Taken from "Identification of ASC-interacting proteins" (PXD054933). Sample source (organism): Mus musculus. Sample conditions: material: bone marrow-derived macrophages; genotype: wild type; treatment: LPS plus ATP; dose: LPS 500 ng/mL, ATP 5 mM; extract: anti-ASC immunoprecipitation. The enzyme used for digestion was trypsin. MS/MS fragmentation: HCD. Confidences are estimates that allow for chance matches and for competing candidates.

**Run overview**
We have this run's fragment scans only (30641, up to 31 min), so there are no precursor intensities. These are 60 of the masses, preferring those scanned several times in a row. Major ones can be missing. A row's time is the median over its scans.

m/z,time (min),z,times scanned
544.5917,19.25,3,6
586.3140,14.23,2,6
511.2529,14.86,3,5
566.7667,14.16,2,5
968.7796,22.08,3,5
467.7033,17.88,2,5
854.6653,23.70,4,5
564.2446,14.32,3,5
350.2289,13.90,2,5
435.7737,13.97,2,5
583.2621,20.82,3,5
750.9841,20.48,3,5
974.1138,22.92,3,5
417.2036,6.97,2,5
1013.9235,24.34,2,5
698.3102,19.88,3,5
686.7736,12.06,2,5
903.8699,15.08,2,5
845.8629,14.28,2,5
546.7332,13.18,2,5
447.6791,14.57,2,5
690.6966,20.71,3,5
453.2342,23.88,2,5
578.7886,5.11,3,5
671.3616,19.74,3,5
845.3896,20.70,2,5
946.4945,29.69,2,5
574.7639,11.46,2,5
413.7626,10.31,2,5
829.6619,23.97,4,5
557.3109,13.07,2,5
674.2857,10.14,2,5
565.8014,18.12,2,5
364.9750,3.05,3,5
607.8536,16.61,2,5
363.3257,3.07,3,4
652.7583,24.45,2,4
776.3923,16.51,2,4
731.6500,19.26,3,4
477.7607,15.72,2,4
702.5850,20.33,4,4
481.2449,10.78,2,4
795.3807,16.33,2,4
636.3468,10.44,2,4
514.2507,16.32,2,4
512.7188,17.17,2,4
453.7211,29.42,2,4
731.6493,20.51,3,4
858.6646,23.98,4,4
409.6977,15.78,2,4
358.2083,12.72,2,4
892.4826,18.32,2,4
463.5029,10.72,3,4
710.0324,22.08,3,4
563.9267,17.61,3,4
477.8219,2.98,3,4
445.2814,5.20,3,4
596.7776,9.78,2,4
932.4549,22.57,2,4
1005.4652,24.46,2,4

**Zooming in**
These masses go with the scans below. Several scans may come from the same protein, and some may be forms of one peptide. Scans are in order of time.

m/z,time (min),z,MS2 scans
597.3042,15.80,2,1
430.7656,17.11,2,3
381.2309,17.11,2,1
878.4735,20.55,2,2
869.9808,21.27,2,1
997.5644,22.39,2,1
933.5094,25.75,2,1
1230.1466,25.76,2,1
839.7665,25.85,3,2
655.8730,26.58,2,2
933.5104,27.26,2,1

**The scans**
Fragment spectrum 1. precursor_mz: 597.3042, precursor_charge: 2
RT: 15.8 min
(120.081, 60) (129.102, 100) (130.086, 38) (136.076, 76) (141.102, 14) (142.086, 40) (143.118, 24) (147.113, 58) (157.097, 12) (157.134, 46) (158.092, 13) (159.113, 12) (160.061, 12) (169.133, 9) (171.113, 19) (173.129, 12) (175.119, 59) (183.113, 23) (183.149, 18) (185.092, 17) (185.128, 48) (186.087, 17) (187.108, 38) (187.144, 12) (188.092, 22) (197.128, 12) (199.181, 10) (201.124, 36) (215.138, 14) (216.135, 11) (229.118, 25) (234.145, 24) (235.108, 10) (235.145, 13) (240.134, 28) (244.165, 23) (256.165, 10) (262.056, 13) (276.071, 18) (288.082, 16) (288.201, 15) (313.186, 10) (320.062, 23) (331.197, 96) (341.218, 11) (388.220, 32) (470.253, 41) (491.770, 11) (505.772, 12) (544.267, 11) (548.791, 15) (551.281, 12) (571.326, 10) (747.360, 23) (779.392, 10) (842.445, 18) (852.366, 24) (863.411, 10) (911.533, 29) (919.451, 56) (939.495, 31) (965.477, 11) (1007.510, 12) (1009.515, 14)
Assignment: K[Carboxymethyl]DIDSFVPSK (moderate)
Source protein: Dihydrolipoyllysine-residue acetyltransferase component of pyruvate dehydrogenase complex, mitochondrial (Dlat, Q8BMF4), if the peptide is right
Fragment assignments:
imm. F 120.081
y1-H2O 129.102
y1-NH3 130.086
y1 147.113
a1 159.113
y2-H2O 216.135
y2 234.145
y3-H2O 313.186
y3 331.197
y7 779.392
b7 863.411
y9 1007.510

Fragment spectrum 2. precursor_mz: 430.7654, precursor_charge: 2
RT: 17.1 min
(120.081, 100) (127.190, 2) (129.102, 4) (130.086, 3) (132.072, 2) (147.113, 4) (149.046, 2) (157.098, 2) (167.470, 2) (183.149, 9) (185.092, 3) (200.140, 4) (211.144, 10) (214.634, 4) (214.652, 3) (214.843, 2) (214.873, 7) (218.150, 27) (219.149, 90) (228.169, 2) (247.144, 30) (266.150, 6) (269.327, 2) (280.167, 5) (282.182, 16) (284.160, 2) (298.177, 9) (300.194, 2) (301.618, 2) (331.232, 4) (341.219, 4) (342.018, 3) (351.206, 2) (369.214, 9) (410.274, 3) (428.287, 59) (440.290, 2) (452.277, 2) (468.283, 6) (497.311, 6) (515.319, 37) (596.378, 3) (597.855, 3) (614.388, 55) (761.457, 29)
Assignment: VFVSPLAK (very strong)
Source protein: Dihydrolipoyllysine-residue acetyltransferase component of pyruvate dehydrogenase complex, mitochondrial (Dlat, Q8BMF4)
Fragment assignments:
imm. F 120.081
y1-H2O 129.102
y1-NH3 130.086
y1 147.113
SP-CO internal 157.098
PL-CO internal 183.149
SP internal 185.092
y2-H2O 200.140
PL internal 211.144
y2 218.150
a2 219.149
b2 247.144
VSP-H2O internal 266.150
SPL-H2O internal 280.167
PLA internal 282.182
VSP internal 284.160
SPL internal 298.177
y3 331.232
SPLA internal 369.214
y4-H2O 410.274
y4 428.287
y5-H2O 497.311
y5 515.319
y6-H2O 596.378
y6 614.388
y7 761.457

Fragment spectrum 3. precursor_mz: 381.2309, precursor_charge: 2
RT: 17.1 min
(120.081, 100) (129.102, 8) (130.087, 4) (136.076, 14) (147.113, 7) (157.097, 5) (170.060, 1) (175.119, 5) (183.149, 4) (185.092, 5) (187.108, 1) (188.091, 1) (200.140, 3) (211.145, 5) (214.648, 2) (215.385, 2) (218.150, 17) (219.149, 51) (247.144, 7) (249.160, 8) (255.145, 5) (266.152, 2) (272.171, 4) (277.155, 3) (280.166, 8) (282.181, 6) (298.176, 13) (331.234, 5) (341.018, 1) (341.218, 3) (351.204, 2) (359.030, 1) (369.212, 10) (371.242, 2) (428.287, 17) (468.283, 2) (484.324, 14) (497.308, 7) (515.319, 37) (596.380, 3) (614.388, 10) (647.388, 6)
Relative to scan 2, this peptide measures about 99.07 Da lighter. Recurring here: scan 2's y1, y2, y3, y4, y5 and y6.
Assignment: FVSPLAK (very strong)
Source protein: Dihydrolipoyllysine-residue acetyltransferase component of pyruvate dehydrogenase complex, mitochondrial (Dlat, Q8BMF4) (or a close relative)
Fragment assignments:
imm. F 120.081
y1-H2O 129.102
y1-NH3 130.087
y1 147.113
SP-CO internal 157.097
PL-CO internal 183.149
SP internal 185.092
VS internal 187.108
y2-H2O 200.140
PL internal 211.145
y4^2+ 214.648
y2 218.150
a2 219.149
b2 247.144
y5-H2O^2+ 249.160
SPL-H2O internal 280.166
PLA internal 282.181
SPL internal 298.176
y3 331.234
SPLA internal 369.212
y4 428.287
y5-H2O 497.308
y5 515.319
y6-H2O 596.380
y6 614.388

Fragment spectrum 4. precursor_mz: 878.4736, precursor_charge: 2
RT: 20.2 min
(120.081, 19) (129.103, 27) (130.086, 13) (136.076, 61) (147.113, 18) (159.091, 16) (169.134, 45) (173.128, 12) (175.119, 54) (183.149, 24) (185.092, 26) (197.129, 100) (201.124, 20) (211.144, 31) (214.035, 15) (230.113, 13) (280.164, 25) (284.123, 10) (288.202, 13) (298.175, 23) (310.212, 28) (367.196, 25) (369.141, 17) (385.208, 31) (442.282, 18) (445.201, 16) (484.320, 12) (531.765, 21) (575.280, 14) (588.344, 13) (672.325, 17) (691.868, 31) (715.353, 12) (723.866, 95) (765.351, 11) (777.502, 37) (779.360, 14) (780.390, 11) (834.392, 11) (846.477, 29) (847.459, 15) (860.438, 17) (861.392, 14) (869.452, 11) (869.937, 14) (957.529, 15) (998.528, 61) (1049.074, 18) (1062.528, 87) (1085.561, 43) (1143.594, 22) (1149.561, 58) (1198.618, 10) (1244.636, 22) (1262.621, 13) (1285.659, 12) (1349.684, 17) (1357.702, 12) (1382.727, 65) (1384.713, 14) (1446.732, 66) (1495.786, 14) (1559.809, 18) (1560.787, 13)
Assignment: VPLPSLSPTM[Oxidation]Q[Deamidated]AGTIAR (strong)
Source protein: Dihydrolipoyllysine-residue acetyltransferase component of pyruvate dehydrogenase complex, mitochondrial (Dlat, Q8BMF4)
Fragment assignments:
a2 169.134
SL-CO internal 173.128
y1 175.119
PL-CO internal 183.149
PS internal 185.092
b2 197.129
SL internal 201.124
PL internal 211.144
AGT internal 230.113
LPS-H2O internal 280.164
LPS internal 298.175
b3 310.212
PSLS internal 385.208
y4-H2O 442.282
y10^2+ 531.765
y11^2+ 575.280
y6 588.344
y14-CH4SO^2+ 691.868
y14-NH3^2+ 715.353
y14^2+ 723.866
precursor-H2O^2+ 869.452
y10-CH4SO 998.528
y10 1062.528
y11-CH4SO 1085.561
y11 1149.561
y12-H2O 1244.636
y12 1262.621
y13 1349.684
y14-CH4SO 1382.727
y14 1446.732
y15 1559.809

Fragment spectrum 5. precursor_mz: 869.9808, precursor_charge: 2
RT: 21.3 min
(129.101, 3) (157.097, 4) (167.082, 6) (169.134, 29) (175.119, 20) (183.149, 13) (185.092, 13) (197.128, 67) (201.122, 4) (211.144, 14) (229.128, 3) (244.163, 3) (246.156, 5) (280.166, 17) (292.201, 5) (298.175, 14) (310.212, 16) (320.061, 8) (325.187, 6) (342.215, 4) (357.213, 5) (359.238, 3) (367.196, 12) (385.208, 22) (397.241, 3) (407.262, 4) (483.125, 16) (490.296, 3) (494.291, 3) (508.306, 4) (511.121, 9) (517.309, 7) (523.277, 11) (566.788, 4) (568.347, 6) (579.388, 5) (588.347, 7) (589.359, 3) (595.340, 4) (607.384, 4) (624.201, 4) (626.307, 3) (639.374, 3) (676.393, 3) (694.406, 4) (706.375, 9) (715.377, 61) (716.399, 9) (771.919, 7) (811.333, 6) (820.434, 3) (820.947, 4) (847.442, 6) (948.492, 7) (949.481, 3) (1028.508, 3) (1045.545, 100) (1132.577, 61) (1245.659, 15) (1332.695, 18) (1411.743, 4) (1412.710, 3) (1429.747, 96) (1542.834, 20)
Against scan 4, this peptide measures about 16.99 Da lighter. Recurring here: scan 4's b2, b3, y1 and y6. Shifted by that mass, divided by the ion's charge: scan 4's y10 to 1045.545, y10^2+ to 523.277, y11 to 1132.577, y11^2+ to 566.788, y12 to 1245.659.
Assignment: VPLPSLSPTMQAGTIAR (very strong)
Source protein: Dihydrolipoyllysine-residue acetyltransferase component of pyruvate dehydrogenase complex, mitochondrial (Dlat, Q8BMF4)
Fragment assignments:
PS-CO internal 157.097
PS-H2O internal 167.082
a2 169.134
y1 175.119
PL-CO internal 183.149
PS internal 185.092
b2 197.128
SL internal 201.122
PL internal 211.144
y2-NH3 229.128
y2 246.156
LPS-H2O internal 280.166
b3-H2O 292.201
LPS internal 298.175
b3 310.212
y3-NH3 342.215
y3 359.238
PSLS internal 385.208
b4 407.262
b5 494.291
y5 517.309
y10^2+ 523.277
y11^2+ 566.788
a6 579.388
y6 588.347
b6 607.384
b7 694.406
y14-H2O^2+ 706.375
y14^2+ 715.377
y7 716.399
y15^2+ 771.919
y8 847.442
y9 948.492
y10 1045.545
y11 1132.577
y12 1245.659
y13 1332.695
y14-H2O 1411.743
y14-NH3 1412.710
y14 1429.747
y15 1542.834

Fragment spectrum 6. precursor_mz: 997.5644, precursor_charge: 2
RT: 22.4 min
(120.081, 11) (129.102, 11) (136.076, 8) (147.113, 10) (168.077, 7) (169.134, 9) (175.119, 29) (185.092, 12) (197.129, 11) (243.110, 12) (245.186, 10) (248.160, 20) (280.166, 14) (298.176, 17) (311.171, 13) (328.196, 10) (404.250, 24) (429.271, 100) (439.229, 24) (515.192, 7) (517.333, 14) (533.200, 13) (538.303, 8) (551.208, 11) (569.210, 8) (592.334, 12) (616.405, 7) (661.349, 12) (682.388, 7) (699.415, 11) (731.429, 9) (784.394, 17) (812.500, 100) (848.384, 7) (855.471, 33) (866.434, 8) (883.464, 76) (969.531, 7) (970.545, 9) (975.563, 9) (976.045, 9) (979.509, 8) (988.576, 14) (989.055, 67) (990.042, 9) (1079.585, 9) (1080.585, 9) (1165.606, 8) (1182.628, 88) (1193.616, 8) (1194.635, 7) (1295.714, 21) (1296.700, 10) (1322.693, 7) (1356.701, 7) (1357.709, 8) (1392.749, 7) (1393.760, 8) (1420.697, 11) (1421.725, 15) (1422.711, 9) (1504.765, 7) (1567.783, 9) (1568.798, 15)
Assignment: RVAPAPAGVFTDIPISNIR (weak)
Source protein: Dihydrolipoyllysine-residue acetyltransferase component of pyruvate dehydrogenase complex, mitochondrial (Dlat, Q8BMF4), if the peptide is right
Fragment assignments:
imm. F 120.081
y1 175.119
PIS-H2O internal 280.166
PIS internal 298.176
y6-NH3 682.388
y6 699.415
y7 812.500
precursor-NH3^2+ 989.055
b12-NH3 1165.606
b12 1182.628
b13 1295.714

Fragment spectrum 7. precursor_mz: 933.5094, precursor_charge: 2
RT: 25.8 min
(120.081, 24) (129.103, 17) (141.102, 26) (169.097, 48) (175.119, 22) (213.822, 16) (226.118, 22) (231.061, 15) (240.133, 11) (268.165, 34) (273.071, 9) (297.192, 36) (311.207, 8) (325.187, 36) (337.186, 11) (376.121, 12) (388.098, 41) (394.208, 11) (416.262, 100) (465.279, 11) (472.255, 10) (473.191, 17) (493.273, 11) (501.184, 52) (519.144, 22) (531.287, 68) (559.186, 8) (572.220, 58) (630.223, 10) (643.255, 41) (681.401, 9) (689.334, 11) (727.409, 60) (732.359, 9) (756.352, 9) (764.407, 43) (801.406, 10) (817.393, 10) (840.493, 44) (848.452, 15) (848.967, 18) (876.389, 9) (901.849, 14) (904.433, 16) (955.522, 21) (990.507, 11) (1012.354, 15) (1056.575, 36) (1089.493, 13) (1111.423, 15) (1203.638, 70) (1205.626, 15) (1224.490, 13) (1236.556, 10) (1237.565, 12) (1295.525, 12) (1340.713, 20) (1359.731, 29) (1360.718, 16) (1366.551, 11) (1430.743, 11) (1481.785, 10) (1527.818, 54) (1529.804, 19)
Assignment: VAPAPAGVFTDIPIS[Formyl]NIR (moderate)
Source protein: Dihydrolipoyllysine-residue acetyltransferase component of pyruvate dehydrogenase complex, mitochondrial (Dlat, Q8BMF4), if the peptide is right
Fragment assignments:
imm. F 120.081
y1 175.119
PAG internal 226.118
APA internal 240.133
b3 268.165
PAGV internal 325.187
APAP internal 337.186
PAPAG internal 394.208
PAGVF internal 472.255
PAPAGV internal 493.273
y6 727.409
y14^2+ 764.407
y7 840.493
y16^2+ 848.452
y8 955.522
y9 1056.575
y10 1203.638
y12 1359.731
y14 1527.818

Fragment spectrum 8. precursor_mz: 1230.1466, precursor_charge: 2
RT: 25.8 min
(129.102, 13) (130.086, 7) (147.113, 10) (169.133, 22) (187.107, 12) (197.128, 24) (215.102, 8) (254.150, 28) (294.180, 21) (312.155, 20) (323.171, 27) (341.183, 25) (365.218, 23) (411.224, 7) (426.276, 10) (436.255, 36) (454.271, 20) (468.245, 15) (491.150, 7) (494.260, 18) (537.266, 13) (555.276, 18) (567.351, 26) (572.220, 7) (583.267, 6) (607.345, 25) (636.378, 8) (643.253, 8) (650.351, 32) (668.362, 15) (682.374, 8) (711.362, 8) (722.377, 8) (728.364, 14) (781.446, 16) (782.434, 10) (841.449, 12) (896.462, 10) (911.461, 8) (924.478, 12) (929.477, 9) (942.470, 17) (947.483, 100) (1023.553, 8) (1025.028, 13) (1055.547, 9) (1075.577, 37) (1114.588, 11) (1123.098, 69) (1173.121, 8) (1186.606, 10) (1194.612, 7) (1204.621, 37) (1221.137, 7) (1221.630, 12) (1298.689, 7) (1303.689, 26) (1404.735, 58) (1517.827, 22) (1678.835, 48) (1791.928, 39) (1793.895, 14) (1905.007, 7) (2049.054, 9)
Assignment: DVPVGSIIC[+58.0055]ITVEKPQDIEAFK (strong)
Source protein: Dihydrolipoyllysine-residue acetyltransferase component of pyruvate dehydrogenase complex, mitochondrial (Dlat, Q8BMF4)
Fragment assignments:
y1-H2O 129.102
y1-NH3 130.086
y1 147.113
VP-CO internal 169.133
a2 187.107
VP internal 197.128
b2 215.102
PVG internal 254.150
y2 294.180
b3 312.155
PVGS internal 341.183
y3 365.218
b4 411.224
b5 468.245
y4 494.260
b6-H2O 537.266
b6 555.276
PVGSII internal 567.351
y5 607.345
b7-H2O 650.351
b7 668.362
y6 722.377
b8 781.446
y15^2+ 896.462
y8-H2O 929.477
y8 947.483
y18^2+ 1025.028
b10 1055.547
y9 1075.577
y20-NH3^2+ 1114.588
y20^2+ 1123.098
y10-H2O 1186.606
y10 1204.621
precursor-H2O^2+ 1221.137
precursor-NH3^2+ 1221.630
y11 1303.689
y12 1404.735
y13 1517.827
y14 1678.835
y15 1791.928
y16 1905.007
y18 2049.054

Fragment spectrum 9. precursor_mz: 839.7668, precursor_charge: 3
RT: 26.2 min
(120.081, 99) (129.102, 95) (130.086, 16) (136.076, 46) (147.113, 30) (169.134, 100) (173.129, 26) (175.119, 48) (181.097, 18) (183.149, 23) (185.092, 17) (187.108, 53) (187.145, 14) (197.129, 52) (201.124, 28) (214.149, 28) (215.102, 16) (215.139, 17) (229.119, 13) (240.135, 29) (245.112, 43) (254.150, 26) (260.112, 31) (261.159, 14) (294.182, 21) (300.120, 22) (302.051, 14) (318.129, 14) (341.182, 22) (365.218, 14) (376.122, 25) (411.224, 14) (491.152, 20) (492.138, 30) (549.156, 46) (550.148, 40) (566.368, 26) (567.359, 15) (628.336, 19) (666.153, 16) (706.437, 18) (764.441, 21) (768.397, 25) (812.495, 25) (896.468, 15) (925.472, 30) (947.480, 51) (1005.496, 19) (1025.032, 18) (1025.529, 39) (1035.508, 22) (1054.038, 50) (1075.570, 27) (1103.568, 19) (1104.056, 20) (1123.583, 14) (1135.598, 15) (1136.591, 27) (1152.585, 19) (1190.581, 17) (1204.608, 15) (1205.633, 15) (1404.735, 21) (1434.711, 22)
Assignment: no peptide assigned

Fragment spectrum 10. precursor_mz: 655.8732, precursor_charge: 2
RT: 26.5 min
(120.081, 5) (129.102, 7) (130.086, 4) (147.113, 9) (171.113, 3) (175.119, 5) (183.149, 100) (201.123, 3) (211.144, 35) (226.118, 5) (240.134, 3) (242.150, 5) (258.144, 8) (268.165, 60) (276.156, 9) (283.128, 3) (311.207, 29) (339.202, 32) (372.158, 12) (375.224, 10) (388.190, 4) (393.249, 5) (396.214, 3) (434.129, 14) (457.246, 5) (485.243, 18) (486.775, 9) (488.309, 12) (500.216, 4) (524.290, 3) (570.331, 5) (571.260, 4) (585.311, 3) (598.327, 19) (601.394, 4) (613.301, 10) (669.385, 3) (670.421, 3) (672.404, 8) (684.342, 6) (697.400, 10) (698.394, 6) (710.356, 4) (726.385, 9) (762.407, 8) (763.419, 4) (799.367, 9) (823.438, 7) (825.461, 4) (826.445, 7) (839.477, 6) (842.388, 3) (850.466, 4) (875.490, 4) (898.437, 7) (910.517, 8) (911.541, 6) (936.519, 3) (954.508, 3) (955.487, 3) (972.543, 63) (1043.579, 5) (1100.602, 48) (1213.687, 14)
Assignment: PLGAPLC[+58.0055]IIVEK (strong)
Source protein: Dihydrolipoyllysine-residue acetyltransferase component of pyruvate dehydrogenase complex, mitochondrial (Dlat, Q8BMF4)
Fragment assignments:
y1-H2O 129.102
y1-NH3 130.086
y1 147.113
LG internal 171.113
a2 183.149
b2 211.144
GAP internal 226.118
LGA internal 242.150
y2-H2O 258.144
b3 268.165
y2 276.156
a4 311.207
b4 339.202
PLC[+58.0055] internal 372.158
y3 375.224
LC[+58.0055]I internal 388.190
PLC[+58.0055]I internal 485.243
y8^2+ 486.775
y4 488.309
PLC[+58.0055]II internal 598.327
y5 601.394
PLC[+58.0055]IIV internal 697.400
b7 710.356
y6 762.407
b8 823.438
y7 875.490
b9 936.519
y8 972.543
y9 1043.579
y10 1100.602
y11 1213.687

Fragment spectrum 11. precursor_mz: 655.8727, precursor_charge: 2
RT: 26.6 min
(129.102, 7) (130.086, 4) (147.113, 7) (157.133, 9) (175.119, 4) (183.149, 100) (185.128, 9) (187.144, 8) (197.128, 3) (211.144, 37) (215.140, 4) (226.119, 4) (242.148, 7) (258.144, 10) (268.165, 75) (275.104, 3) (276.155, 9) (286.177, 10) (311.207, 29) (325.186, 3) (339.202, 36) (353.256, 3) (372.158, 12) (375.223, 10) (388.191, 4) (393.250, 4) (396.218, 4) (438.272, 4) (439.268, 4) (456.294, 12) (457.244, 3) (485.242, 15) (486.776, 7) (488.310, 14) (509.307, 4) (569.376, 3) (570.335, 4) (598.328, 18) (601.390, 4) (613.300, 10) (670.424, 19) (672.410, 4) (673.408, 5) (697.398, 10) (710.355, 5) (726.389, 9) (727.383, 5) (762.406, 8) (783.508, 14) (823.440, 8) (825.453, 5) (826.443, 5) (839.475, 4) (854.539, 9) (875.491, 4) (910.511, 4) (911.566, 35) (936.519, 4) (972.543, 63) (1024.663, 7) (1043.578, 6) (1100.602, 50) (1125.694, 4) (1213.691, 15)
The same precursor as scan 10 and at about the same time. Shared peaks include that scan's y5, y6, y7, y8, y8^2+, y9, y10 and y11.
Assignment: PLGAPLC[+58.0055]IIVEK (strong)
Source protein: Dihydrolipoyllysine-residue acetyltransferase component of pyruvate dehydrogenase complex, mitochondrial (Dlat, Q8BMF4)
Fragment assignments:
y1-H2O 129.102
y1-NH3 130.086
y1 147.113
a2 183.149
b2 211.144
GAP internal 226.119
LGA internal 242.148
y2-H2O 258.144
b3 268.165
LC[+58.0055] internal 275.104
y2 276.155
a4 311.207
b4 339.202
PLC[+58.0055] internal 372.158
y3 375.223
LC[+58.0055]I internal 388.191
PLC[+58.0055]I internal 485.242
y8^2+ 486.776
y4 488.310
PLC[+58.0055]II internal 598.328
y5 601.390
PLC[+58.0055]IIV internal 697.398
b7 710.355
y6 762.406
b8 823.440
y7 875.491
b9 936.519
y8 972.543
y9 1043.578
y10 1100.602
y11 1213.691

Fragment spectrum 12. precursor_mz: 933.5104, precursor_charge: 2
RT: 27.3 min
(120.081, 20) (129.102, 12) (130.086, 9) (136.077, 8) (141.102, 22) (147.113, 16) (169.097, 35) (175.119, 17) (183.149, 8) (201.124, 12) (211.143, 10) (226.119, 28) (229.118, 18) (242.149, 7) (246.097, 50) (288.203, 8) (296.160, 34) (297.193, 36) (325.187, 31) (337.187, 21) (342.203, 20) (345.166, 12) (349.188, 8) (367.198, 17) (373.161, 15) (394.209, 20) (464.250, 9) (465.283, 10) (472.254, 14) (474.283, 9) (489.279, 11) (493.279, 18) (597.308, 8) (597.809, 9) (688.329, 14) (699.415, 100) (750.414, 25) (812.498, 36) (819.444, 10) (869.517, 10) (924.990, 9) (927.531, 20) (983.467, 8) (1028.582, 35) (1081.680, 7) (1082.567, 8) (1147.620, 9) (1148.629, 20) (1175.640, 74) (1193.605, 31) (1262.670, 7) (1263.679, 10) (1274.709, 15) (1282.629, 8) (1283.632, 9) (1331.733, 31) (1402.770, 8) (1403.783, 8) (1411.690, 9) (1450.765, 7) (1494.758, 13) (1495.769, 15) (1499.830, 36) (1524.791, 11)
Assignment: [Formyl]-VAPAPAGVFTDIPISNIR (strong)
Source protein: Dihydrolipoyllysine-residue acetyltransferase component of pyruvate dehydrogenase complex, mitochondrial (Dlat, Q8BMF4)
Fragment assignments:
imm. F 120.081
AP-CO internal 141.102
AP internal 169.097
y1 175.119
IP-CO internal 183.149
IS internal 201.124
IP internal 211.143
PAG internal 226.119
DI internal 229.118
y2 288.203
b3 296.160
PAGV internal 325.187
APAP internal 337.187
b4-H2O 349.188
b4 367.198
PAPAG internal 394.209
b5 464.250
y4-NH3 472.254
y4 489.279
PAPAGV internal 493.279
y6 699.415
y14^2+ 750.414
y7 812.498
precursor-NH3^2+ 924.990
y8 927.531
y9 1028.582
y10 1175.640
y11 1274.709
y12 1331.733
y13 1402.770
y13 M+1 1403.783
y14 1499.830

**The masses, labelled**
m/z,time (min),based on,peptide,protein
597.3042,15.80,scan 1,K[Carboxymethyl]DIDSFVPSK (uncertain),"Dlat, if the peptide is right"
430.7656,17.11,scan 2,VFVSPLAK,Dlat
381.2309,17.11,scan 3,FVSPLAK,Dlat (or a close relative)
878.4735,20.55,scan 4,VPLPSLSPTM[Oxidation]Q[Deamidated]AGTIAR,Dlat
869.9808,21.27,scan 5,VPLPSLSPTMQAGTIAR,Dlat
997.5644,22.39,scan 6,RVAPAPAGVFTDIPISNIR (uncertain),"Dlat, if the peptide is right"
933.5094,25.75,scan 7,VAPAPAGVFTDIPIS[Formyl]NIR (uncertain),"Dlat, if the peptide is right"
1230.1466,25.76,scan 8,DVPVGSIIC[+58.0055]ITVEKPQDIEAFK,Dlat
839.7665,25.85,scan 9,unknown,-
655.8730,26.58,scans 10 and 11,PLGAPLC[+58.0055]IIVEK,Dlat
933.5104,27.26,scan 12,[Formyl]-VAPAPAGVFTDIPISNIR,Dlat

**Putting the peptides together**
- Scans 2, 3, 4, 5, 8, 10, 11 and 12: 6 peptides of Dihydrolipoyllysine-residue acetyltransferase component of pyruvate dehydrogenase complex, mitochondrial (Dlat, Q8BMF4). These scans cover residues 93-109, 155-176, 284-295, 350-357 and 407-424 of its 642 residues. 1 of the peptides could also come from a close relative. Scans 1, 6 and 7 may belong here too.